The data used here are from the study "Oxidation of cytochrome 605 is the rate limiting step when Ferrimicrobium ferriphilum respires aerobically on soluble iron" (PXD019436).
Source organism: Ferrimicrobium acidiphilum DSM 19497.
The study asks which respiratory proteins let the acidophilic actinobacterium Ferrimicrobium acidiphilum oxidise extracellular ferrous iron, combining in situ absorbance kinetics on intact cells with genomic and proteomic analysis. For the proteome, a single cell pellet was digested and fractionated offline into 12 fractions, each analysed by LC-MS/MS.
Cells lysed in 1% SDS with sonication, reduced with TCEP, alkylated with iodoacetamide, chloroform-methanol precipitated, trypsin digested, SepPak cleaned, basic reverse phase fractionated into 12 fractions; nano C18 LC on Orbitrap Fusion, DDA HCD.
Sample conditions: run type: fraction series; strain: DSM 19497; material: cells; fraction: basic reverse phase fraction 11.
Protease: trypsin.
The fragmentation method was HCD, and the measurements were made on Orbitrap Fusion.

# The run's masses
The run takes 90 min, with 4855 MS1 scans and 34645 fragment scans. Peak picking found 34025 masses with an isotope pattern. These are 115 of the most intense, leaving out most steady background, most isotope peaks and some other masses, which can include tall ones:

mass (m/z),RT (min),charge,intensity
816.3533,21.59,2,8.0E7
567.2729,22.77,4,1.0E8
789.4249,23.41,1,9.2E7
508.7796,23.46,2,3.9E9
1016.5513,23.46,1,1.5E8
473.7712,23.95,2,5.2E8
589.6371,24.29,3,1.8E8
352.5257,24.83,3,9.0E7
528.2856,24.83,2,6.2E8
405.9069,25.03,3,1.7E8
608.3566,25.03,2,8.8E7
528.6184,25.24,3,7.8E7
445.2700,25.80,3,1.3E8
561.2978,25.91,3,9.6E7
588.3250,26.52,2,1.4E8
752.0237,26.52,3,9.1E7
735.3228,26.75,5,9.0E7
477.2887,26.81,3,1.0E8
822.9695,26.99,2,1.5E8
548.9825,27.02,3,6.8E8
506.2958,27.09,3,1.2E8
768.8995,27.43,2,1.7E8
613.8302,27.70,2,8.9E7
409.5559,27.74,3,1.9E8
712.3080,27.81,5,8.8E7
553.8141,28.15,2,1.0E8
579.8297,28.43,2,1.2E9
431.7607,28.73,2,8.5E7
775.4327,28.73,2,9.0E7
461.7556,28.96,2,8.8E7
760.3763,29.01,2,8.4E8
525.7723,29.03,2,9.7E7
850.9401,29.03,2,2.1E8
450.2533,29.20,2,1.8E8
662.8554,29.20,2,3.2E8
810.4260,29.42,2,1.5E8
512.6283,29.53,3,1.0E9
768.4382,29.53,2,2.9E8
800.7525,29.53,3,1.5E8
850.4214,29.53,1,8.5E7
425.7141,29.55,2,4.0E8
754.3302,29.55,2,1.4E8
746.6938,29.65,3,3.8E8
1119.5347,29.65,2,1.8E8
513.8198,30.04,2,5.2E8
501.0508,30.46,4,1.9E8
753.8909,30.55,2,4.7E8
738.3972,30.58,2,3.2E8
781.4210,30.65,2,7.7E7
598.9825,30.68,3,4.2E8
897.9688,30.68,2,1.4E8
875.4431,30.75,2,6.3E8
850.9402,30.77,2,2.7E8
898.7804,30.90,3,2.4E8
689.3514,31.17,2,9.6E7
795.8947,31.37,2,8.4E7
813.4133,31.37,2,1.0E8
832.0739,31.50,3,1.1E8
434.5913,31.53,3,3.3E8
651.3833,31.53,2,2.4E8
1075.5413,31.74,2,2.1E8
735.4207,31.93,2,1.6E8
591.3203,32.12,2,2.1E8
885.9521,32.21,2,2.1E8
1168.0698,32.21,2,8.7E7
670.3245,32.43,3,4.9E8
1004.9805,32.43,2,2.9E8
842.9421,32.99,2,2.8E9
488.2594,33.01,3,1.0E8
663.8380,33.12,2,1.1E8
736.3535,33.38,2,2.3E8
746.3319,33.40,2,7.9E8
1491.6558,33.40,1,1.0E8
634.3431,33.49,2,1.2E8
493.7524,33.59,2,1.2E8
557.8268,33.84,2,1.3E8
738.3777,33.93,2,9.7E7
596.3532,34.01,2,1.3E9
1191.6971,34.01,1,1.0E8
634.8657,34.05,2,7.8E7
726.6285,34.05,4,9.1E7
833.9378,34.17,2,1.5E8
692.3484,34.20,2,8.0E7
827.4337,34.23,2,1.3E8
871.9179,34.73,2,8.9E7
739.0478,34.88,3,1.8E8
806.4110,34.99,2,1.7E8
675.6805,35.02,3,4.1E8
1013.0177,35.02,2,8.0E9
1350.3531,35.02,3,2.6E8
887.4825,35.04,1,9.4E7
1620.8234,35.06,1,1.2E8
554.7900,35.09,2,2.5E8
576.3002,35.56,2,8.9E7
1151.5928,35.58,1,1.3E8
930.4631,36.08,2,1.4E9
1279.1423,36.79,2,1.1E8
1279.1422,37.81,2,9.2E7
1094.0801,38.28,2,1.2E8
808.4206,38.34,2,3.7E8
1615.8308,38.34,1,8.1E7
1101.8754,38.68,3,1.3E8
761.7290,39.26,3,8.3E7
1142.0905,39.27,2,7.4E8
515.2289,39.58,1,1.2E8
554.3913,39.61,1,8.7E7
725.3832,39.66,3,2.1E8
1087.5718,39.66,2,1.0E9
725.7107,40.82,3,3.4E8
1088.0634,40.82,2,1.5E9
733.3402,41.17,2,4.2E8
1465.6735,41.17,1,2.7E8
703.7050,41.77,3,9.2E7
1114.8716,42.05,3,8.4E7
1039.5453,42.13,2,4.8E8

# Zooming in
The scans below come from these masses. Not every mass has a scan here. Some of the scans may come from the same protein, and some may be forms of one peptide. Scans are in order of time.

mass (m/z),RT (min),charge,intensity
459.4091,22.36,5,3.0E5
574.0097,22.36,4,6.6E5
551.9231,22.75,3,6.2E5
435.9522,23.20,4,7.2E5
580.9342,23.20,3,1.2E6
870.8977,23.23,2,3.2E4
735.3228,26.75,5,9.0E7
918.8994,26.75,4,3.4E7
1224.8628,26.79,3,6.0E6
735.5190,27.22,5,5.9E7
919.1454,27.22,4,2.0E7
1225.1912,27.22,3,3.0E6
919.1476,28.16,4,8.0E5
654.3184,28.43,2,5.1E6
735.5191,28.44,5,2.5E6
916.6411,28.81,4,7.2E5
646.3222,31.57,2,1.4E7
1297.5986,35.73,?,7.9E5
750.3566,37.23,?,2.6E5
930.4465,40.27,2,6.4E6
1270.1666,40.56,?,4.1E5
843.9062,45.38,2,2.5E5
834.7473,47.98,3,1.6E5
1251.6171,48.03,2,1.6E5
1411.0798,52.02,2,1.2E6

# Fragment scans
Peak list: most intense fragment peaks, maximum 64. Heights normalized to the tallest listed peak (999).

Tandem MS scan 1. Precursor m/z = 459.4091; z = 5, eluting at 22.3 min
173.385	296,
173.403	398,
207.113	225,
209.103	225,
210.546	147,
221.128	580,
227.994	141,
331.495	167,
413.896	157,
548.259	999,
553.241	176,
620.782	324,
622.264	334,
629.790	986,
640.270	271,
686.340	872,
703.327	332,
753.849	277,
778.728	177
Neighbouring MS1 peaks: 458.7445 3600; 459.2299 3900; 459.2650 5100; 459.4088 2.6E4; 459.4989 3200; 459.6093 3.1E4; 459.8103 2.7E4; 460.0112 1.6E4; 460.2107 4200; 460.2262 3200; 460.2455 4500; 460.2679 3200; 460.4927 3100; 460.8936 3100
Suggested sequence: AHNTESFTFYTGNHPHNYR (probable, 90%)
Assigned peaks:
209.103  b2
548.259  y9^2+
553.241  b5
620.782  y10-H2O^2+
622.264  b6-H2O
629.790  y10^2+
640.270  b6
686.340  y5
703.327  y11^2+
753.849  y12^2+

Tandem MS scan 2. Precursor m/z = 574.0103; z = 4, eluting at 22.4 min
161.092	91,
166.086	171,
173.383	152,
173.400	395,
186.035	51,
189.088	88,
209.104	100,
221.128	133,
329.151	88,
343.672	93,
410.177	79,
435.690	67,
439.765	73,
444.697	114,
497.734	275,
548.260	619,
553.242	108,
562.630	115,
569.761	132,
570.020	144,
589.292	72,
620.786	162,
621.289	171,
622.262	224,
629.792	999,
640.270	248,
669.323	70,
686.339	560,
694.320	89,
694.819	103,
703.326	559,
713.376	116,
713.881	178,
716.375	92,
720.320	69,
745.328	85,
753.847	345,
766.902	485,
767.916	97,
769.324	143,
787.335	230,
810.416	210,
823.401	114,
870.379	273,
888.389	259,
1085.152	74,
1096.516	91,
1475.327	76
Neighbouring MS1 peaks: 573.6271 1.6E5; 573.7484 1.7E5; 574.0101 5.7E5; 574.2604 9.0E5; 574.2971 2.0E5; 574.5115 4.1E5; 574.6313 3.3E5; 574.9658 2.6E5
The same neutral mass as scan 1, at another charge and at about the same time. The peaks in common include that scan's b2, b5, b6, y5, y9^2+, y10^2+, y11^2+ and y12^2+.
Suggested sequence: AHNTESFTFYTGNHPHNYR (secure, 99%)
Assigned peaks:
209.104  b2
343.672  y5^2+
410.177  int. TGNH
435.690  b8-H2O^2+
444.697  b8^2+
497.734  y8^2+
548.260  y9^2+
553.242  b5
569.761  precursor-NH3^4+
589.292  y4
620.786  y10-H2O^2+
621.289  y10-H2O^2+ iso1
622.262  b6-H2O
629.792  y10^2+
640.270  b6
669.323  y5-NH3
686.339  y5
694.320  y11-H2O^2+
694.819  y11-NH3^2+
703.326  y11^2+
745.328  y12-NH3^2+
753.847  y12^2+
769.324  b7-H2O
787.335  b7
823.401  y6
870.379  b8-H2O
888.389  b8

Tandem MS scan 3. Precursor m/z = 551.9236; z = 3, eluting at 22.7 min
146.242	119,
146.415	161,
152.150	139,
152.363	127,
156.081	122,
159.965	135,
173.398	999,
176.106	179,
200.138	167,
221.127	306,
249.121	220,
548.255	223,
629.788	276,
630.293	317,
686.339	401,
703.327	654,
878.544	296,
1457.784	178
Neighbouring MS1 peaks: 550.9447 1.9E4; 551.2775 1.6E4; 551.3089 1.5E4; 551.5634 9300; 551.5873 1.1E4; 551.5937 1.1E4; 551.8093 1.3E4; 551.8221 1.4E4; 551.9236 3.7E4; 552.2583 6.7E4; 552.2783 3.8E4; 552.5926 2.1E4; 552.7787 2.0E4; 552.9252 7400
Against scan 1, the neutral mass is about 639.26 Da lighter. Shared peaks include that scan's y5, y9^2+, y10^2+ and y11^2+.
Suggested sequence: FTFYTGNHPHNYR (probable, 90%)
Assigned peaks:
221.127  a2
249.121  b2
548.255  y9^2+
629.788  y10^2+
630.293  y10^2+ iso1
686.339  y5
703.327  y11^2+

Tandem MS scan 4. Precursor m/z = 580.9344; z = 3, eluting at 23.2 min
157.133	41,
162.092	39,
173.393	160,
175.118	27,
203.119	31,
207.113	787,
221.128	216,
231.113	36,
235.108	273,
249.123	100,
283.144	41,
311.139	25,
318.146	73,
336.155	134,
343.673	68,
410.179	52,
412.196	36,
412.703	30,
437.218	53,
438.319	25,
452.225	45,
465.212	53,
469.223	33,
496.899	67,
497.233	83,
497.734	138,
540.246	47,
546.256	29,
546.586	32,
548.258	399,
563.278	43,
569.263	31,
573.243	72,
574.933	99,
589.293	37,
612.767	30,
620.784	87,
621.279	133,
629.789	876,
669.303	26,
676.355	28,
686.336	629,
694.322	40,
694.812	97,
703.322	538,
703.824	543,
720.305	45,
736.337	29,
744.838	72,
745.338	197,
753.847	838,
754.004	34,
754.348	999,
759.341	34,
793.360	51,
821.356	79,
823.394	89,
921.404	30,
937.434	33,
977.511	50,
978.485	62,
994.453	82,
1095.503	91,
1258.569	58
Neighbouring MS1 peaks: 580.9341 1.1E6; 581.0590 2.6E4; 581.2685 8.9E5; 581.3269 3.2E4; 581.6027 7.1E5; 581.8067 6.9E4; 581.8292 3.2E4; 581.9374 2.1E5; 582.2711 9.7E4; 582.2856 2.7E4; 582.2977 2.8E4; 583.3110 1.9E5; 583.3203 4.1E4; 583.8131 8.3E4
Against scan 3, the neutral mass is about 87.03 Da heavier. Recurring here: that scan's y5, y9^2+, y10^2+ and y11^2+. Shifted by that mass: that scan's b2 to 336.155 (b3 here).
Suggested sequence: SFTFYTGNHPHNYR (secure, 99%)
Assigned peaks:
175.118  y1
207.113  a2
221.128  int. FT-CO
231.113  int. FT-H2O
235.108  b2
249.123  int. FT
283.144  int. FY-CO
311.139  int. FY
318.146  b3-H2O
336.155  b3
343.673  y5^2+
410.179  int. TGNH
412.196  y6^2+
452.225  y3
465.212  b4-H2O
469.223  y7^2+
497.734  y8^2+
548.258  y9^2+
574.933  precursor-H2O^3+
620.784  y10-H2O^2+
621.279  y10-NH3^2+
629.789  y10^2+
669.303  y5-NH3
686.336  y5
694.322  y11-H2O^2+
694.812  y11-NH3^2+
703.322  y11^2+
703.824  y11^2+ iso1
744.838  y12-H2O^2+
745.338  y12-NH3^2+
753.847  y12^2+
754.348  y12^2+ iso1
823.394  y6
937.434  y7
994.453  y8
1095.503  y9
1258.569  y10

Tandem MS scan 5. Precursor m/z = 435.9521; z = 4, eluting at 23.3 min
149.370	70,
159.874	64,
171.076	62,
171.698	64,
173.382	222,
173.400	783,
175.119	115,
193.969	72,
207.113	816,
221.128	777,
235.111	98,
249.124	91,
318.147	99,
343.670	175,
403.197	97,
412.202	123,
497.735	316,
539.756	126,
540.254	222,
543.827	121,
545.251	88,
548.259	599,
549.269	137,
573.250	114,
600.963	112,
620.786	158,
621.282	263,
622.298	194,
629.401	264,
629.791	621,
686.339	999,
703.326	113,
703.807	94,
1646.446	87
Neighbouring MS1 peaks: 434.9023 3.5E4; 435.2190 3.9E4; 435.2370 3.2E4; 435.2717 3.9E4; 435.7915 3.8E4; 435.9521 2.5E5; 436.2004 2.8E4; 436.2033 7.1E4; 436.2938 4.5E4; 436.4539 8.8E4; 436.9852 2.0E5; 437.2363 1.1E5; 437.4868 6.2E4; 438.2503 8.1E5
The same neutral mass as scan 4, at another charge and at about the same time. Shared peaks include that scan's y1, y5, y5^2+, y6^2+, y8^2+, y9^2+, y10^2+ and y11^2+.
Suggested sequence: SFTFYTGNHPHNYR (secure, 99%)
Assigned peaks:
175.119  y1
207.113  a2
221.128  int. FT-CO
235.111  b2
249.124  int. FT
318.147  b3-H2O
343.670  y5^2+
412.202  y6^2+
497.735  y8^2+
548.259  y9^2+
620.786  y10-H2O^2+
621.282  y10-NH3^2+
629.791  y10^2+
686.339  y5
703.326  y11^2+

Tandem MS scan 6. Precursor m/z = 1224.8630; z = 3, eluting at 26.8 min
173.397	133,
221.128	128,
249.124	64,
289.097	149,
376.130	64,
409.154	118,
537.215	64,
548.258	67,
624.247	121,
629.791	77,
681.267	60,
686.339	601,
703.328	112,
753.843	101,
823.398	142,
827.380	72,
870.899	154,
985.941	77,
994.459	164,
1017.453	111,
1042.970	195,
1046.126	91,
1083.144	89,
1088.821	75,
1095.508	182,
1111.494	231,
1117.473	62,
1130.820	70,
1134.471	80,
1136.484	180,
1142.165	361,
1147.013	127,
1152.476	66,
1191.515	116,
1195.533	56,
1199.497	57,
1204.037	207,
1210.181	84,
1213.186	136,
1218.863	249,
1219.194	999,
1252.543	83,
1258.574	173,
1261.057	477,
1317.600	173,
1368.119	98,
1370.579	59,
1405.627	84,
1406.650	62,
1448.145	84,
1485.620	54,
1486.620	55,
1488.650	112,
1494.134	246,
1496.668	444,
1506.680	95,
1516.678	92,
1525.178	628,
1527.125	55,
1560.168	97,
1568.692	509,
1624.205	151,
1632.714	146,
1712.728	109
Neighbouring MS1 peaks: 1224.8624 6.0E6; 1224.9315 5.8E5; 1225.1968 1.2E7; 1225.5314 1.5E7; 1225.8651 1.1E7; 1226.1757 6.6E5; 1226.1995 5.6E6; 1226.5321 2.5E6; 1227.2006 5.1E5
Against scan 2, the neutral mass is about 1379.56 Da heavier. Shared peaks include scan 2's y5, y6, y9^2+, y10^2+, y11^2+ and y12^2+. Shifted by that mass, divided by the ion's charge: scan 2's b8^2+ to 1134.471 (b20^2+ here).
Suggested sequence: TFC[Carbamidomethyl]QSGPC[Carbamidomethyl]TINNAHNTESFTFYTGNHPHNYR (secure, 99%)
Assigned peaks:
221.128  a2
249.124  b2
289.097  int. C[Carbamidomethyl]Q
376.130  int. C[Carbamidomethyl]QS
409.154  b3
537.215  b4
548.258  y9^2+
624.247  b5
629.791  y10^2+
681.267  b6
686.339  y5
703.328  y11^2+
753.843  y12^2+
823.398  y6
827.380  y13^2+
870.899  y14^2+
985.941  y16^2+
994.459  y8
1042.970  y17^2+
1088.821  y28^3+
1095.508  y9
1111.494  y18^2+
1134.471  b20^2+
1142.165  y29^3+
1147.013  y19^2+
1152.476  b10
1195.533  y20-NH3^2+
1199.497  b21-NH3^2+
1204.037  y20^2+
1218.863  precursor-H2O^3+
1219.194  precursor-NH3^3+
1252.543  y21-NH3^2+
1258.574  y10
1261.057  y21^2+
1317.600  y22^2+
1368.119  y23^2+
1405.627  y11
1448.145  y24^2+
1485.620  b26-NH3^2+
1494.134  b26^2+
1496.668  y25^2+
1506.680  y12
1516.678  y26-NH3^2+
1525.178  y26^2+
1560.168  y27-NH3^2+
1568.692  y27^2+
1624.205  y28-NH3^2+
1632.714  y28^2+
1712.728  y29^2+

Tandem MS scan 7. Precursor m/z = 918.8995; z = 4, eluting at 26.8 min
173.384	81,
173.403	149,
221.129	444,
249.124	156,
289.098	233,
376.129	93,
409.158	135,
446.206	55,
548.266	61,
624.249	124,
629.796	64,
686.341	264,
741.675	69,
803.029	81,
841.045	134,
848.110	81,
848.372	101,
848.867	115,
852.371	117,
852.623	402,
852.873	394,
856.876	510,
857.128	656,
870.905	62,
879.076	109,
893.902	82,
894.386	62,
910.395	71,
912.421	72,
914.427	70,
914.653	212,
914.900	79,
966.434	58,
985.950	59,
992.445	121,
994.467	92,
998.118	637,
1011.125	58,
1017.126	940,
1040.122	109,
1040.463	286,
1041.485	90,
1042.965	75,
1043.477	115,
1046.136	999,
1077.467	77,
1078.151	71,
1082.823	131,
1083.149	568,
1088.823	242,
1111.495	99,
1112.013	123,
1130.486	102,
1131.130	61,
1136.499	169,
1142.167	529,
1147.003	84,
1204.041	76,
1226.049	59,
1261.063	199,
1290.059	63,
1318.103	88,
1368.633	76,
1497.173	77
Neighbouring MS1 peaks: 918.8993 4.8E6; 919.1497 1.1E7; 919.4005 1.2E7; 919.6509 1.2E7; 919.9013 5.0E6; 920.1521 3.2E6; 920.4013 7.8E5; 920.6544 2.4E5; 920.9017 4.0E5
The same neutral mass as scan 6, in a different charge state and at about the same time. Shared peaks include that scan's y14^2+, y16^2+, y17^2+, y18^2+, y20^2+, y21^2+, y28^3+ and y29^3+.
Suggested sequence: TFC[Carbamidomethyl]QSGPC[Carbamidomethyl]TINNAHNTESFTFYTGNHPHNYR (secure, 99%)
Assigned peaks:
221.129  a2
249.124  b2
289.098  int. C[Carbamidomethyl]Q
376.129  int. C[Carbamidomethyl]QS
409.158  b3
548.266  y9^2+
624.249  b5
629.796  y10^2+
686.341  y5
803.029  y20^3+
841.045  y21^3+
856.876  y29^4+
857.128  y29^4+ iso1
870.905  y14^2+
912.421  y23^3+
914.653  precursor-NH3^4+
914.900  precursor-NH3^4+ iso1
985.950  y16^2+
994.467  y8
998.118  y25^3+
1017.126  y26^3+
1042.965  y17^2+
1046.136  y27^3+
1088.823  y28^3+
1111.495  y18^2+
1142.167  y29^3+
1204.041  y20^2+
1261.063  y21^2+

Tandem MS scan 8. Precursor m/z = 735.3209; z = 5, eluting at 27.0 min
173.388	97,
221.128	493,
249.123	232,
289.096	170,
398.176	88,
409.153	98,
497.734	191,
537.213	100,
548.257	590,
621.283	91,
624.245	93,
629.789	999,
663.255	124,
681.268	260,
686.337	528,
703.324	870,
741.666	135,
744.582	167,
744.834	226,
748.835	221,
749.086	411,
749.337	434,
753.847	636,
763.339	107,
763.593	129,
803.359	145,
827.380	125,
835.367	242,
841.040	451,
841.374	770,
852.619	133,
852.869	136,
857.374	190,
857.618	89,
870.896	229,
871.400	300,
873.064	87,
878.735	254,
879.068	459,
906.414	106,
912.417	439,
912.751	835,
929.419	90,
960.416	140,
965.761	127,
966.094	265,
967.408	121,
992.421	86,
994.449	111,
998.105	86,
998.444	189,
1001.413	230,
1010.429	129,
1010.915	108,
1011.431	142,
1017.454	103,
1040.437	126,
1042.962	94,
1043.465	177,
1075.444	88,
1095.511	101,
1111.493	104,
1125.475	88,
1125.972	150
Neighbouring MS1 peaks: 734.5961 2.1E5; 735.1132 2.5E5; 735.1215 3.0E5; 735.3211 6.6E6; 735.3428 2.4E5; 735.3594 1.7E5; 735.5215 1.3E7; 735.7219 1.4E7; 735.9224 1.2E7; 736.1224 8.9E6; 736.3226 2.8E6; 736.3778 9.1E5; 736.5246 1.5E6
The same neutral mass as scan 7, at another charge and at about the same time. Shared peaks include scan 7's y9^2+, y10^2+, y14^2+, y17^2+, y18^2+, y21^3+, y23^3+ and y25^3+.
Suggested sequence: TFC[Carbamidomethyl]QSGPC[Carbamidomethyl]TINNAHNTESFTFYTGNHPHNYR (secure, 99%)
Assigned peaks:
221.128  a2
249.123  b2
289.096  int. C[Carbamidomethyl]Q
409.153  b3
497.734  y8^2+
537.213  b4
548.257  y9^2+
624.245  b5
629.789  y10^2+
663.255  b6-H2O
681.268  b6
686.337  y5
703.324  y11^2+
753.847  y12^2+
827.380  y13^2+
841.040  y21^3+
841.374  y21^3+ iso1
870.896  y14^2+
871.400  y14^2+ iso1
878.735  y22^3+
879.068  y22^3+ iso1
912.417  y23^3+
912.751  y23^3+ iso1
965.761  y24^3+
966.094  y24^3+ iso1
998.105  y25^3+
998.444  y25^3+ iso1
1001.413  b18-H2O^2+
1042.962  y17^2+
1043.465  y17^2+ iso1
1075.444  b19-NH3^2+
1095.511  y9
1111.493  y18^2+
1125.475  b20-H2O^2+
1125.972  b20-NH3^2+

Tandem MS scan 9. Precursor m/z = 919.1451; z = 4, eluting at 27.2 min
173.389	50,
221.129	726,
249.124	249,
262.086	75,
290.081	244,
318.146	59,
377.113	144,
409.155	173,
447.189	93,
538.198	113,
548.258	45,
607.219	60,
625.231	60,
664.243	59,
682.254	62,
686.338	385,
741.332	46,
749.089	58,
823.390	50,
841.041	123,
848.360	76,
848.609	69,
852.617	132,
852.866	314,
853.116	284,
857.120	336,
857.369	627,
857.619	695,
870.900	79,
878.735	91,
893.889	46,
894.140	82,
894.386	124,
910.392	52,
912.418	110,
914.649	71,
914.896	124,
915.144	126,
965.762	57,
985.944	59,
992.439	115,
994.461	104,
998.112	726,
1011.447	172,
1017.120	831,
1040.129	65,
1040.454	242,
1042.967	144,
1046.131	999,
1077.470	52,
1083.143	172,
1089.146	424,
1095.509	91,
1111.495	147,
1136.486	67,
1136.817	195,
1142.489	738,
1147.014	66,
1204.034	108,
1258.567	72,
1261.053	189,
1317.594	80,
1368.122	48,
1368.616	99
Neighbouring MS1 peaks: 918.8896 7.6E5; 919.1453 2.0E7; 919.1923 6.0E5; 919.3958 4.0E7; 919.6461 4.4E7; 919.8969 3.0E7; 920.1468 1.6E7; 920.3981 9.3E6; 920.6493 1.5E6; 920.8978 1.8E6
Compared with scan 7, the neutral mass is about 0.98 Da heavier. Shared peaks include scan 7's y18^2+, y20^2+, y21^2+, y21^3+, y23^3+, y25^3+, y26^3+ and y27^3+. Shifted by that mass, divided by the ion's charge: that scan's b5 to 625.231, y28^3+ to 1089.146, y29^3+ to 1142.489, y29^4+ to 857.120.
Suggested sequence: TFC[Carbamidomethyl]Q[Deamidated]SGPC[Carbamidomethyl]TINNAHNTESFTFYTGNHPHNYR (secure, 99%)
Assigned peaks:
221.129  a2
249.124  b2
262.086  int. C[Carbamidomethyl]T
290.081  int. C[Carbamidomethyl]Q[Deamidated]
377.113  int. C[Carbamidomethyl]Q[Deamidated]S
409.155  b3
538.198  b4
548.258  y9^2+
607.219  b5-H2O
625.231  b5
664.243  b6-H2O
682.254  b6
686.338  y5
741.332  y18^3+
823.390  y6
841.041  y21^3+
857.120  y29^4+
857.369  y29^4+ iso1
857.619  y29^4+ iso2
870.900  y14^2+
878.735  y22^3+
893.889  y30^4+
894.140  y30^4+ iso1
894.386  y30^4+ iso2
912.418  y23^3+
914.649  precursor-H2O^4+
914.896  precursor-NH3^4+
915.144  precursor-NH3^4+ iso1
965.762  y24^3+
985.944  y16^2+
994.461  y8
998.112  y25^3+
1017.120  y26^3+
1042.967  y17^2+
1046.131  y27^3+
1089.146  y28^3+
1095.509  y9
1111.495  y18^2+
1142.489  y29^3+
1147.014  y19^2+
1204.034  y20^2+
1258.567  y10
1261.053  y21^2+
1317.594  y22^2+
1368.122  y23^2+
1368.616  y23^2+ iso1

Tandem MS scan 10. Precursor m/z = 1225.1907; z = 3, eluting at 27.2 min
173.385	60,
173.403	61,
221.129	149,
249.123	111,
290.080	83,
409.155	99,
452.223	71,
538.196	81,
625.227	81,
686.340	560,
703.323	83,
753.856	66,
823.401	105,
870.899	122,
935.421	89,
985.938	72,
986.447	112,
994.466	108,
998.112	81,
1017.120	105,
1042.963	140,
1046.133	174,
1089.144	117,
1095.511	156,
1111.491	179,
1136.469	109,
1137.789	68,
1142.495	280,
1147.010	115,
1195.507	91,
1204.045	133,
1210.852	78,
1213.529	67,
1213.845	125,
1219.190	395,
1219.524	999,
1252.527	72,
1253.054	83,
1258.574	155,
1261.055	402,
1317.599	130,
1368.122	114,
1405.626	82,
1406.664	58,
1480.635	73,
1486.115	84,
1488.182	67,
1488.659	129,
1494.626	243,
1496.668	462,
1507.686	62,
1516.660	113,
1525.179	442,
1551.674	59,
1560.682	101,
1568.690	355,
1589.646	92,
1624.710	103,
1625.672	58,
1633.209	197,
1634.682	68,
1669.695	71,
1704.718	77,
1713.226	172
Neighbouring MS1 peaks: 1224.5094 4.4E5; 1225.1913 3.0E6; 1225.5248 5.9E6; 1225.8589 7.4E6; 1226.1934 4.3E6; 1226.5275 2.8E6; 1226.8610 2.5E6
Same neutral mass as scan 9, in a different charge state and at about the same time. Recurring here: that scan's y17^2+, y18^2+, y19^2+, y20^2+, y21^2+, y22^2+, y23^2+ and y28^3+.
Suggested sequence: TFC[Carbamidomethyl]Q[Deamidated]SGPC[Carbamidomethyl]TINNAHNTESFTFYTGNHPHNYR (secure, 99%)
Assigned peaks:
221.129  a2
249.123  b2
290.080  int. C[Carbamidomethyl]Q[Deamidated]
409.155  b3
452.223  y3
538.196  b4
625.227  b5
686.340  y5
703.323  y11^2+
753.856  y12^2+
823.401  y6
870.899  y14^2+
935.421  y15^2+
985.938  y16^2+
986.447  y16^2+ iso1
994.466  y8
1042.963  y17^2+
1089.144  y28^3+
1095.511  y9
1111.491  y18^2+
1147.010  y19^2+
1195.507  y20-NH3^2+
1204.045  y20^2+
1219.190  precursor-H2O^3+
1219.524  precursor-NH3^3+
1252.527  y21-NH3^2+
1258.574  y10
1261.055  y21^2+
1317.599  y22^2+
1368.122  y23^2+
1405.626  y11
1486.115  b26-NH3^2+
1488.659  y12-H2O
1494.626  b26^2+
1496.668  y25^2+
1516.660  y26-NH3^2+
1525.179  y26^2+
1568.690  y27^2+
1589.646  b14
1624.710  y28-NH3^2+
1633.209  y28^2+
1704.718  y29-NH3^2+
1713.226  y29^2+

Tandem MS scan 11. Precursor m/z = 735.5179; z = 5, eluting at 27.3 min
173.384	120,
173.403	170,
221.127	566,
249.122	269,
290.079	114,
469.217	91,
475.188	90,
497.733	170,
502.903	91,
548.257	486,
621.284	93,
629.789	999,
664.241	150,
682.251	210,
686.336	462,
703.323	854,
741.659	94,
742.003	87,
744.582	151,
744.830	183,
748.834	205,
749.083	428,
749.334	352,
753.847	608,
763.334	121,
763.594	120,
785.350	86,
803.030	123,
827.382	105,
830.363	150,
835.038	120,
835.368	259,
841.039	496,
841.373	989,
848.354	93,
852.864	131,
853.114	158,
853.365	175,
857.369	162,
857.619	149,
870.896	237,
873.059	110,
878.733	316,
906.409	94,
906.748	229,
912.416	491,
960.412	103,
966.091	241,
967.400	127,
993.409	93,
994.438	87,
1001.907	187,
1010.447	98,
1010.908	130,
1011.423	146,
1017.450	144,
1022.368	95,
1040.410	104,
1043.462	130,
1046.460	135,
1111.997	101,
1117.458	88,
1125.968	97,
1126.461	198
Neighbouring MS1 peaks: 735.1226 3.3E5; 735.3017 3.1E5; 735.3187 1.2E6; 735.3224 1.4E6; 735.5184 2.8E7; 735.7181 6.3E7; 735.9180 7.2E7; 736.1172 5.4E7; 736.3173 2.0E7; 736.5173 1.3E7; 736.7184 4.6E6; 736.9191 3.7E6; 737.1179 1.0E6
The same neutral mass as scan 9, at another charge and at about the same time. Recurring here: scan 9's b2, b6, y5, y9^2+, y14^2+, y21^3+, y22^3+ and y23^3+.
Suggested sequence: TFC[Carbamidomethyl]Q[Deamidated]SGPC[Carbamidomethyl]TINNAHNTESFTFYTGNHPHNYR (probable, 85%); else TFC[Carbamidomethyl]QSGPC[Carbamidomethyl]TINNAHN[Deamidated]TESFTFYTGNHPHNYR (outside chance, 5%)
Too few site-determining ions to place the modification firmly.
Assigned peaks (top candidate):
221.127  a2
249.122  b2
290.079  int. C[Carbamidomethyl]Q[Deamidated]
497.733  y8^2+
502.903  y12^3+
548.257  y9^2+
629.789  y10^2+
664.241  b6-H2O
682.251  b6
686.336  y5
703.323  y11^2+
753.847  y12^2+
803.030  y20^3+
827.382  y13^2+
841.039  y21^3+
841.373  y21^3+ iso1
870.896  y14^2+
878.733  y22^3+
912.416  y23^3+
967.400  b17^2+
1001.907  b18-H2O^2+
1010.908  b18^2+
1022.368  b9-H2O
1125.968  b20-H2O^2+
1126.461  b20-NH3^2+

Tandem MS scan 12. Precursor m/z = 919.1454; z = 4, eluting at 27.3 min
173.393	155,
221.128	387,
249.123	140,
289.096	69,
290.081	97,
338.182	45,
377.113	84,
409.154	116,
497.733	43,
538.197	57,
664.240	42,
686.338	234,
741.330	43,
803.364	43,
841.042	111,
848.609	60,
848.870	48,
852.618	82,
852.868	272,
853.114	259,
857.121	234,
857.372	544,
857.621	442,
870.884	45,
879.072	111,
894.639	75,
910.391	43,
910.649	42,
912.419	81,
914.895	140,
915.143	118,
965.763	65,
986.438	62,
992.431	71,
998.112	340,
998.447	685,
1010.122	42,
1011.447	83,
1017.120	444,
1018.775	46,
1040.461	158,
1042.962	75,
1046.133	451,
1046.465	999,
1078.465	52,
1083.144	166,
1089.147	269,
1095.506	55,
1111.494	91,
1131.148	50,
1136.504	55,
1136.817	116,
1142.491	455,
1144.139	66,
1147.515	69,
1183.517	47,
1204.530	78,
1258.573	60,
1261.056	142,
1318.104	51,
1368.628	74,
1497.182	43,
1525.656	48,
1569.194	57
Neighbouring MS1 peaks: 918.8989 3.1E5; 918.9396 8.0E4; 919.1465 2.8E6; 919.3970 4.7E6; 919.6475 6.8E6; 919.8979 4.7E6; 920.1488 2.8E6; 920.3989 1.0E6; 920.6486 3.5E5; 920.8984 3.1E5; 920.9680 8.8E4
Same neutral mass as scan 11, at another charge and at about the same time. Shared peaks include scan 11's b2, y5, y8^2+, y21^3+ and y23^3+.
Suggested sequence: TFC[Carbamidomethyl]Q[Deamidated]SGPC[Carbamidomethyl]TINNAHNTESFTFYTGNHPHNYR (favoured, 80%); else TFC[Carbamidomethyl]QSGPC[Carbamidomethyl]TINN[Deamidated]AHNTESFTFYTGNHPHNYR (outside chance, 10%)
Too few site-determining ions to place the modification firmly.
Assigned peaks (top candidate):
221.128  a2
249.123  b2
290.081  int. C[Carbamidomethyl]Q[Deamidated]
338.182  y2
377.113  int. C[Carbamidomethyl]Q[Deamidated]S
409.154  b3
497.733  y8^2+
538.197  b4
664.240  b6-H2O
686.338  y5
741.330  y18^3+
841.042  y21^3+
857.121  y29^4+
857.372  y29^4+ iso1
857.621  y29^4+ iso2
912.419  y23^3+
914.895  precursor-NH3^4+
915.143  precursor-NH3^4+ iso1
965.763  y24^3+
998.112  y25^3+
998.447  y25^3+ iso1
1017.120  y26^3+
1042.962  y17^2+
1046.133  y27^3+
1046.465  y27^3+ iso1
1089.147  y28^3+
1095.506  y9
1111.494  y18^2+
1142.491  y29^3+
1258.573  y10
1261.056  y21^2+

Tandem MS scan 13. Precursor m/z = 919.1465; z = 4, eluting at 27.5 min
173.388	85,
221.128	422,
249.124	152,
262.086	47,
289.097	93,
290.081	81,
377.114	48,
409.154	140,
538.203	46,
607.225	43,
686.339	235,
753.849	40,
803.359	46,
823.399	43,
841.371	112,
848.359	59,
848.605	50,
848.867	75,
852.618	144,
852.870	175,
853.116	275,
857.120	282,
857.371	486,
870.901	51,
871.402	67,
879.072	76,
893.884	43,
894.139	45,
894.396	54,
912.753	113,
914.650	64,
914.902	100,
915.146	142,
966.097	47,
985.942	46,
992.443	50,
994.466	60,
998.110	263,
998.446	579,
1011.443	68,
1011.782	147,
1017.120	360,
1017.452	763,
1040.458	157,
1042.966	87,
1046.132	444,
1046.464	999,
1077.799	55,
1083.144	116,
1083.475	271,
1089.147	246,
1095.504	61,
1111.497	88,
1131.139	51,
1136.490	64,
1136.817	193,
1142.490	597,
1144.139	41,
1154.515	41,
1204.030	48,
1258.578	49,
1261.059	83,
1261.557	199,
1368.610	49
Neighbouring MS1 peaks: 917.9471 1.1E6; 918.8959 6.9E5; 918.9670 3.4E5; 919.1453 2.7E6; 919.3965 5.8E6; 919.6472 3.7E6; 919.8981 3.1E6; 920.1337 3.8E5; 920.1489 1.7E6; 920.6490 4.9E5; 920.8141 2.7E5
Same neutral mass as scan 11, at another charge and at about the same time. Shared peaks include scan 11's b2, y5, y12^2+ and y14^2+.
Suggested sequence: TFC[Carbamidomethyl]Q[Deamidated]SGPC[Carbamidomethyl]TINNAHNTESFTFYTGNHPHNYR (uncertain, 55%); else TFC[Carbamidomethyl]QSGPC[Carbamidomethyl]TIN[Deamidated]NAHNTESFTFYTGNHPHNYR (outside chance, 30%); else TFC[Carbamidomethyl]QSGPC[Carbamidomethyl]TINN[Deamidated]AHNTESFTFYTGNHPHNYR (outside chance, 10%)
Too few site-determining ions to place the modification firmly.
Assigned peaks (top candidate):
221.128  a2
249.124  b2
377.114  int. C[Carbamidomethyl]Q[Deamidated]S
409.154  b3
538.203  b4
607.225  b5-H2O
686.339  y5
753.849  y12^2+
823.399  y6
857.120  y29^4+
857.371  y29^4+ iso1
870.901  y14^2+
871.402  y14^2+ iso1
893.884  y30^4+
894.139  y30^4+ iso1
894.396  y30^4+ iso2
914.650  precursor-H2O^4+
914.902  precursor-H2O^4+ iso1
915.146  precursor-H2O^4+ iso2
985.942  y16^2+
994.466  y8
998.110  y25^3+
998.446  y25^3+ iso1
1017.120  y26^3+
1017.452  y26^3+ iso1
1042.966  y17^2+
1046.132  y27^3+
1046.464  y27^3+ iso1
1089.147  y28^3+
1095.504  y9
1111.497  y18^2+
1142.490  y29^3+
1204.030  y20^2+
1258.578  y10
1261.059  y21^2+
1261.557  y21^2+ iso1

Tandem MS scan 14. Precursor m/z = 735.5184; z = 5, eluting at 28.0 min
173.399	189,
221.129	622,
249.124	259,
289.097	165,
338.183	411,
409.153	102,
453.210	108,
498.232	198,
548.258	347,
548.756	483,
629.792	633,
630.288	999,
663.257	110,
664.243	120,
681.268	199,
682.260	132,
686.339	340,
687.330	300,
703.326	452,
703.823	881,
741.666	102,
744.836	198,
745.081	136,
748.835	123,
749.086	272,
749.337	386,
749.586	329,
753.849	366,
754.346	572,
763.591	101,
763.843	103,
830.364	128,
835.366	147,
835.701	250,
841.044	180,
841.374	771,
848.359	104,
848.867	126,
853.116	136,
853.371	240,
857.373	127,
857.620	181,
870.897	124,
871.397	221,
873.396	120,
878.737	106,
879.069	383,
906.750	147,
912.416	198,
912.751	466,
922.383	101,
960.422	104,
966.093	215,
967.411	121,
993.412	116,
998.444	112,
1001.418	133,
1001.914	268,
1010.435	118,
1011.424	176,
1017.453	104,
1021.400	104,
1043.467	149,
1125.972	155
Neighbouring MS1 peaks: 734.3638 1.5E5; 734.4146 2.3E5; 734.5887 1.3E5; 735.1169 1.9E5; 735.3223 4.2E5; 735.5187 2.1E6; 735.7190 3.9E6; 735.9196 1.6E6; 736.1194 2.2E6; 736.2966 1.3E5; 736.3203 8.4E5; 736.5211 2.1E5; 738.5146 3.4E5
Against scan 7, this peptide measures about 0.99 Da heavier. The peaks in common include that scan's b2 and b3. Moved by the same mass, divided by the ion's charge: scan 7's y5 to 687.330, y9^2+ to 548.756, y10^2+ to 630.288, y14^2+ to 871.397, y17^2+ to 1043.467.
Suggested sequence: TFC[Carbamidomethyl]QSGPC[Carbamidomethyl]TINNAHNTESFTFYTGNHPHN[Deamidated]YR (probable, 90%); else TFC[Carbamidomethyl]QSGPC[Carbamidomethyl]TINNAHNTESFTFYTGN[Deamidated]HPHNYR (outside chance, 5%)
Too few site-determining ions to place the modification firmly.
Assigned peaks (top candidate):
221.129  a2
249.124  b2
289.097  int. C[Carbamidomethyl]Q
338.183  y2
409.153  b3
453.210  y3
498.232  y8^2+
548.756  y9^2+
630.288  y10^2+
663.257  b6-H2O
664.243  b6-NH3
681.268  b6
687.330  y5
703.823  y11^2+
741.666  y18^3+
754.346  y12^2+
841.374  y21^3+
871.397  y14^2+
879.069  y22^3+
912.751  y23^3+
966.093  y24^3+
998.444  y25^3+
1001.418  b18-H2O^2+
1001.914  b18-NH3^2+
1010.435  b18^2+
1017.453  y26^3+
1021.400  b9-H2O
1043.467  y17^2+
1125.972  b20-NH3^2+

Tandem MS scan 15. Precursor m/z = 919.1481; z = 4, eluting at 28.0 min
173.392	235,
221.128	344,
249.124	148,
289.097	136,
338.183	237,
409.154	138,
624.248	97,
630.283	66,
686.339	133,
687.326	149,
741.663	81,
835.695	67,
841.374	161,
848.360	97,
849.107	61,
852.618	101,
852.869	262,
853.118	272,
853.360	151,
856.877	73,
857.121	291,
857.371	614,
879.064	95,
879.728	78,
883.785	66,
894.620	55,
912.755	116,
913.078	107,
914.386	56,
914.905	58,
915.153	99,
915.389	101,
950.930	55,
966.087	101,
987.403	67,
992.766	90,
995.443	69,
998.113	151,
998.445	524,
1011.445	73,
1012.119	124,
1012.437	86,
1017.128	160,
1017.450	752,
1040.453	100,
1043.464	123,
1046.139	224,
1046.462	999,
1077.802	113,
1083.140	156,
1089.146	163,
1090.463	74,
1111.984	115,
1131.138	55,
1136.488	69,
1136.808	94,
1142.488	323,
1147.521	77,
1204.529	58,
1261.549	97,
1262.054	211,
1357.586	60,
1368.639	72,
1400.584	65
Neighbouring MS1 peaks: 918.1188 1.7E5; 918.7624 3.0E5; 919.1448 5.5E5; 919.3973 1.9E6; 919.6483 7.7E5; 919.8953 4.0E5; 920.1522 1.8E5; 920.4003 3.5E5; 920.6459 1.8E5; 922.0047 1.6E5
The same neutral mass as scan 14, at another charge and at about the same time. Recurring here: scan 14's y17^2+, y18^3+, y21^3+, y22^3+, y23^3+, y24^3+, y25^3+ and y26^3+.
Suggested sequence: TFC[Carbamidomethyl]QSGPC[Carbamidomethyl]TINNAHNTESFTFYTGNHPHN[Deamidated]YR (favoured, 65%); else TFC[Carbamidomethyl]QSGPC[Carbamidomethyl]TINNAHNTESFTFYTGN[Deamidated]HPHNYR (outside chance, 30%)
Too few site-determining ions to place the modification firmly.
Assigned peaks (top candidate):
221.128  a2
249.124  b2
289.097  int. C[Carbamidomethyl]Q
338.183  y2
409.154  b3
624.248  b5
630.283  y10^2+
687.326  y5
741.663  y18^3+
841.374  y21^3+
857.121  y29^4+
857.371  y29^4+ iso1
879.064  y22^3+
912.755  y23^3+
914.905  precursor-NH3^4+
915.153  precursor-NH3^4+ iso1
966.087  y24^3+
995.443  y8
998.445  y25^3+
1017.450  y26^3+
1043.464  y17^2+
1046.462  y27^3+
1089.146  y28^3+
1111.984  y18^2+
1142.488  y29^3+
1147.521  y19^2+
1204.529  y20^2+
1261.549  y21^2+
1262.054  y21^2+ iso1

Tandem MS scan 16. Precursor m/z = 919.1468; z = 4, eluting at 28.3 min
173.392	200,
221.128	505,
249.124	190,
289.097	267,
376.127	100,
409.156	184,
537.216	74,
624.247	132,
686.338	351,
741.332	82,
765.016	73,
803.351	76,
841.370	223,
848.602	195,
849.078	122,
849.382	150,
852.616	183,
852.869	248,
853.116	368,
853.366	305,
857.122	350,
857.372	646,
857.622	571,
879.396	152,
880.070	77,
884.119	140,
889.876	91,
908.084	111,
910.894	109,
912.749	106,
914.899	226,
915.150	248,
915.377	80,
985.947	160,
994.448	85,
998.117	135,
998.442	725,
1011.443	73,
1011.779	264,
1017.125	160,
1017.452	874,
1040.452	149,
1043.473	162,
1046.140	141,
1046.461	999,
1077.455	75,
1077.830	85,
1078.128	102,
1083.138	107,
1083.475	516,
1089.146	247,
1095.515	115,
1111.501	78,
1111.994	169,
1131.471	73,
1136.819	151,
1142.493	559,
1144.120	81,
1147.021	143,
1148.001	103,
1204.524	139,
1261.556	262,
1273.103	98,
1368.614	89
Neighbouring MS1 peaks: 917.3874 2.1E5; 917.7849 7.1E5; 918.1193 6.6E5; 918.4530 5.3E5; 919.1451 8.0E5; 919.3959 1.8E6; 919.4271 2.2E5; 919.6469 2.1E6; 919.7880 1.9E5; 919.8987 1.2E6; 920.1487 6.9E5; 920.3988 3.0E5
The same neutral mass as scan 14, at another charge and at about the same time. A modification may sit on another residue here, which would move the fragments between the two sites. Recurring here: scan 14's b2, b3, y21^3+, y23^3+, y25^3+ and y26^3+.
Suggested sequence: TFC[Carbamidomethyl]QSGPC[Carbamidomethyl]TINNAHN[Deamidated]TESFTFYTGNHPHNYR (uncertain, 50%); else TFC[Carbamidomethyl]QSGPC[Carbamidomethyl]TINN[Deamidated]AHNTESFTFYTGNHPHNYR (outside chance, 30%); else TFC[Carbamidomethyl]QSGPC[Carbamidomethyl]TIN[Deamidated]NAHNTESFTFYTGNHPHNYR (outside chance, 5%)
Too few site-determining ions to place the modification firmly.
Assigned peaks (top candidate):
221.128  a2
249.124  b2
289.097  int. C[Carbamidomethyl]Q
376.127  int. C[Carbamidomethyl]QS
409.156  b3
537.216  b4
624.247  b5
686.338  y5
803.351  y20^3+
841.370  y21^3+
857.122  y29^4+
857.372  y29^4+ iso1
857.622  y29^4+ iso2
912.749  y23^3+
914.899  precursor-NH3^4+
915.150  precursor-NH3^4+ iso1
985.947  y16^2+
998.442  y25^3+
1017.452  y26^3+
1046.461  y27^3+
1089.146  y28^3+
1095.515  y9
1111.994  y18^2+
1142.493  y29^3+
1204.524  y20^2+
1261.556  y21^2+
1368.614  y23^2+

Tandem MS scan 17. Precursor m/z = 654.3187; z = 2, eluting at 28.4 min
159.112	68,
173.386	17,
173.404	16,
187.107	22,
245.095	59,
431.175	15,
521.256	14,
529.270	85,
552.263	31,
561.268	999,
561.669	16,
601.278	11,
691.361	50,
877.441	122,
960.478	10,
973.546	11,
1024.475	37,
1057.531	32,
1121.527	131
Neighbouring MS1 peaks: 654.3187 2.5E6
Suggested sequence: SVPM[Oxidation]WGLSGTEK (probable, 90%)
Assigned peaks:
159.112  a2
187.107  b2
245.095  int. PM[Oxidation]
431.175  int. PM[Oxidation]W
521.256  y5
529.270  y10-CH4SO^2+
552.263  y10-H2O^2+
561.268  y10^2+
601.278  int. PM[Oxidation]WGL
691.361  y7
877.441  y8
960.478  y9-CH4SO
1024.475  y9
1057.531  y10-CH4SO
1121.527  y10

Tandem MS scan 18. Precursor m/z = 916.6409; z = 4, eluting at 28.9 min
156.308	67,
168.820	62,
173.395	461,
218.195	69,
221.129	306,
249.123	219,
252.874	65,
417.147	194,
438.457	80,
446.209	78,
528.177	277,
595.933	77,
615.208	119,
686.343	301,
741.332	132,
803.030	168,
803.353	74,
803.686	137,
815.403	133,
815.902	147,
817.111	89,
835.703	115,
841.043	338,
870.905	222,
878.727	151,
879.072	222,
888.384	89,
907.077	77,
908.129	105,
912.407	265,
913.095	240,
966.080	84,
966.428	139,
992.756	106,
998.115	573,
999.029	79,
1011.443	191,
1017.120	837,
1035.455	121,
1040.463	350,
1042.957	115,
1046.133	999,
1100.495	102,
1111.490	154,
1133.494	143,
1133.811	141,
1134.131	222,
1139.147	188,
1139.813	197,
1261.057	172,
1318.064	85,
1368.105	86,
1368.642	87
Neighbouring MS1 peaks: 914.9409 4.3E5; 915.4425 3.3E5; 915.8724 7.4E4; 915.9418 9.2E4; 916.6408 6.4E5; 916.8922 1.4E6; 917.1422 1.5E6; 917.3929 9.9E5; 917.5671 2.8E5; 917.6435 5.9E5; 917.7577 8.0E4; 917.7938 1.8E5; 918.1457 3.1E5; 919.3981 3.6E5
Suggested sequence: TFC[Trioxidation]QSGPC[Carbamidomethyl]TINNAHNTESFTFYTGNHPHNYR (uncertain, 40%); else other (uncertain, 60%)
Assigned peaks:
221.129  a2
249.123  b2
528.177  b4
615.208  b5
686.343  y5
741.332  y18^3+
803.030  y20^3+
841.043  y21^3+
870.905  y14^2+
878.727  y22^3+
912.407  y23^3+
998.115  y25^3+
1017.120  y26^3+
1042.957  y17^2+
1046.133  y27^3+
1111.490  y18^2+
1139.147  y29^3+
1261.057  y21^2+
1368.105  y23^2+

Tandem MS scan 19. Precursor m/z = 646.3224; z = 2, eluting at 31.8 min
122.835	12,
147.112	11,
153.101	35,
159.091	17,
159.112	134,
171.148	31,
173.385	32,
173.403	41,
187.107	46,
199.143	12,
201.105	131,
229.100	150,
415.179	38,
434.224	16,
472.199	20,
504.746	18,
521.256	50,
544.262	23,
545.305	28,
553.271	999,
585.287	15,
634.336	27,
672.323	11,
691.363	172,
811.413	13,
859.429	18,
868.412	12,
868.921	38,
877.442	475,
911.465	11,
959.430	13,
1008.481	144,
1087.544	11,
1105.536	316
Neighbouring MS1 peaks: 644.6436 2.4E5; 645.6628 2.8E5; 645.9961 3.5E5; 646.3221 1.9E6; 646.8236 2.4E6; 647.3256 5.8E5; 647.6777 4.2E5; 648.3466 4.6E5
Against scan 17, this peptide measures about 15.99 Da lighter. Shared peaks include that scan's b2, y5, y7 and y8. Shifted by that mass, divided by the ion's charge: that scan's y9 to 1008.481, y10 to 1105.536, y10^2+ to 553.271.
Suggested sequence: SVPMWGLSGTEK (secure, 99%)
Assigned peaks:
147.112  y1
159.091  immonium W
159.112  a2
187.107  b2
201.105  int. PM-CO
229.100  int. PM
415.179  int. PMW
434.224  y4
472.199  int. PMWG
504.746  y9^2+
521.256  y5
544.262  y10-H2O^2+
553.271  y10^2+
585.287  int. PMWGL
634.336  y6
691.363  y7
859.429  y8-H2O
877.442  y8
1008.481  y9
1105.536  y10

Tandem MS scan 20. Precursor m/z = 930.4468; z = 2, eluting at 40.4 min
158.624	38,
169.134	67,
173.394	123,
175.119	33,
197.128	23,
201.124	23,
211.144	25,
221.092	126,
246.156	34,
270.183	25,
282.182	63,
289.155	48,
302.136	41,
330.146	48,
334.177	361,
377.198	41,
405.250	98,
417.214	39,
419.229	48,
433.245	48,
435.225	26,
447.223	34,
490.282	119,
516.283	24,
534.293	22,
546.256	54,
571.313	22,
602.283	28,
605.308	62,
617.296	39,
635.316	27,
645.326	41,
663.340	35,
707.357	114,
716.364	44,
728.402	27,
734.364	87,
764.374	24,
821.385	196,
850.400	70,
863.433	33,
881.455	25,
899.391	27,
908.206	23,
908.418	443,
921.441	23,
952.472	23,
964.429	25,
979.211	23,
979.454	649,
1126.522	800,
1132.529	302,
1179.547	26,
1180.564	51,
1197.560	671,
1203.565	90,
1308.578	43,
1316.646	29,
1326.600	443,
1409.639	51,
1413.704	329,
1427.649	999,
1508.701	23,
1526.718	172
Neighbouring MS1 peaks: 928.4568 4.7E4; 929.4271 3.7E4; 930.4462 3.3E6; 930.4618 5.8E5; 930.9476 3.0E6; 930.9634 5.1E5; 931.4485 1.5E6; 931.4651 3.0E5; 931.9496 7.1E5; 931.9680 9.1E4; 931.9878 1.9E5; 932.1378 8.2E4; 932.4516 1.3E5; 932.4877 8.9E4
Suggested sequence: YGLVTEAFASSEDLMAR (secure, 99%)
Assigned peaks:
175.119  y1
201.124  int. VT
221.092  b2
246.156  y2
270.183  int. GLV
302.136  int. TEA
334.177  b3
377.198  y3
405.250  a4
433.245  b4
490.282  y4
516.283  b5-H2O
534.293  b5
605.308  y5
645.326  b6-H2O
663.340  b6
716.364  b7-H2O
821.385  y7
863.433  b8-H2O
908.418  y8
921.441  precursor-H2O^2+
952.472  b9
979.454  y9
1179.547  y11-H2O
1197.560  y11
1326.600  y12
1409.639  y13-H2O
1427.649  y13
1508.701  y14-H2O
1526.718  y14

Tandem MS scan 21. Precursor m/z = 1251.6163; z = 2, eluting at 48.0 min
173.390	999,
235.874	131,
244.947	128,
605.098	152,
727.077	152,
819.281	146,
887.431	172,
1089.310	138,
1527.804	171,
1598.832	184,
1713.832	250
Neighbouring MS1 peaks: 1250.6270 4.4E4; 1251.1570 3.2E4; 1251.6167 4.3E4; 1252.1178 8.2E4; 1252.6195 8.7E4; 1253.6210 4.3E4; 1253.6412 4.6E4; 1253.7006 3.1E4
Suggested sequence: AGDVFAEVDAGAQLATVWIDNPSR (uncertain, 60%); else other (uncertain, 40%)
Assigned peaks:
887.431  y7
1527.804  y14
1598.832  y15
1713.832  y16

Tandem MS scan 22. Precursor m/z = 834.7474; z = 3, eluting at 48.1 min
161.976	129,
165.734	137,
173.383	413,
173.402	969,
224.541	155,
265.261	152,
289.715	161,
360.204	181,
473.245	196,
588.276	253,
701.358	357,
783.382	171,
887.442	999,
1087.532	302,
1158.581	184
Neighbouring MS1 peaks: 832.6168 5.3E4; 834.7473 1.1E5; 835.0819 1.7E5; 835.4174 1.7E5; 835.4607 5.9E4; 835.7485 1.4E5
Suggested sequence: AGDVFAEVDAGAQLATVWIDNPSR (probable, 90%)
Assigned peaks:
473.245  y4
588.276  y5
701.358  y6
887.442  y7
1087.532  y9
1158.581  y10

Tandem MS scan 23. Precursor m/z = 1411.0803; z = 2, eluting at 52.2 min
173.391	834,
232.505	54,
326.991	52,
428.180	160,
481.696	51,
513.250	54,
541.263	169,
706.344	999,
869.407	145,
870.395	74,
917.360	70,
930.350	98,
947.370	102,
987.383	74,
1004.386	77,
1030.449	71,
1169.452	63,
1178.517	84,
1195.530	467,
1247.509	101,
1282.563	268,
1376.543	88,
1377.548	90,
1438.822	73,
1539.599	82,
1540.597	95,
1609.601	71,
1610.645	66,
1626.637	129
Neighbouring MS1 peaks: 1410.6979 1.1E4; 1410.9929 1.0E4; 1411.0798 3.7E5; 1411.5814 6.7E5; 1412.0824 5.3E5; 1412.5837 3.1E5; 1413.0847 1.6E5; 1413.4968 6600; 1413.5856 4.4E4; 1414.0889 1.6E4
Suggested sequence: no peptide assigned

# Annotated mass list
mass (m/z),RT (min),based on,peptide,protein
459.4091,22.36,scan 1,AHNTESFTFYTGNHPHNYR,Uncharacterized protein (A0A0D8FU75)
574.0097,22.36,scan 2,AHNTESFTFYTGNHPHNYR,Uncharacterized protein (A0A0D8FU75)
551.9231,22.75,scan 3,FTFYTGNHPHNYR,Uncharacterized protein (A0A0D8FU75)
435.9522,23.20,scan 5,SFTFYTGNHPHNYR,Uncharacterized protein (A0A0D8FU75)
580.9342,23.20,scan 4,SFTFYTGNHPHNYR,Uncharacterized protein (A0A0D8FU75)
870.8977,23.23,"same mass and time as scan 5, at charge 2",SFTFYTGNHPHNYR,Uncharacterized protein (A0A0D8FU75)
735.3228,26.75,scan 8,TFC[Carbamidomethyl]QSGPC[Carbamidomethyl]TINNAHNTESFTFYTGNHPHNYR,Uncharacterized protein (A0A0D8FU75)
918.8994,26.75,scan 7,TFC[Carbamidomethyl]QSGPC[Carbamidomethyl]TINNAHNTESFTFYTGNHPHNYR,Uncharacterized protein (A0A0D8FU75)
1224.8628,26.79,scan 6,TFC[Carbamidomethyl]QSGPC[Carbamidomethyl]TINNAHNTESFTFYTGNHPHNYR,Uncharacterized protein (A0A0D8FU75)
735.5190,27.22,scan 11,TFC[Carbamidomethyl]Q[Deamidated]SGPC[Carbamidomethyl]TINNAHNTESFTFYTGNHPHNYR (site uncertain),Uncharacterized protein (A0A0D8FU75)
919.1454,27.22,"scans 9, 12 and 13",TFC[Carbamidomethyl]Q[Deamidated]SGPC[Carbamidomethyl]TINNAHNTESFTFYTGNHPHNYR,Uncharacterized protein (A0A0D8FU75)
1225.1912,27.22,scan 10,TFC[Carbamidomethyl]Q[Deamidated]SGPC[Carbamidomethyl]TINNAHNTESFTFYTGNHPHNYR,Uncharacterized protein (A0A0D8FU75)
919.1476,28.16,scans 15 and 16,TFC[Carbamidomethyl]QSGPC[Carbamidomethyl]TINNAHNTESFTFYTGNHPHN[Deamidated]YR (site uncertain),Uncharacterized protein (A0A0D8FU75)
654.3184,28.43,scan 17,SVPM[Oxidation]WGLSGTEK,Uncharacterized protein (A0A0D8FU75)
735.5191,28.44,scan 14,TFC[Carbamidomethyl]QSGPC[Carbamidomethyl]TINNAHNTESFTFYTGNHPHN[Deamidated]YR (site uncertain),Uncharacterized protein (A0A0D8FU75)
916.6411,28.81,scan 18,TFC[Trioxidation]QSGPC[Carbamidomethyl]TINNAHNTESFTFYTGNHPHNYR (only a guess),"Uncharacterized protein (A0A0D8FU75), if the peptide is right"
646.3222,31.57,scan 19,SVPMWGLSGTEK,Uncharacterized protein (A0A0D8FU75)
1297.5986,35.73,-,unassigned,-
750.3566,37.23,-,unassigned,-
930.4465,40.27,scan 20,YGLVTEAFASSEDLMAR,paaF1
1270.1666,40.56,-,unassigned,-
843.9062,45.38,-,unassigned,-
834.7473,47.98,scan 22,AGDVFAEVDAGAQLATVWIDNPSR,paaF1
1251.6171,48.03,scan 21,AGDVFAEVDAGAQLATVWIDNPSR (uncertain),"paaF1, if the peptide is right"
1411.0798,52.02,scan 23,unassigned,-

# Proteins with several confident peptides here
- Scans 1, 2, 3, 4, 5, 6, 7, 8, 9, 10, 11, 12, 13, 14, 15, 16, 17 and 19: 5 peptides of Uncharacterized protein (FEAC_24950, A0A0D8FU75). These scans cover residues 151-193 of its 226 residues. Scan 18 may belong here too.
- Scans 20 and 22: 2 peptides of 2,3-dehydroadipyl-CoA hydratase (paaF1, A0A0D8FZ04). These scans cover residues 2-25 and 177-193 of its 248 residues. Scan 21 may belong here too.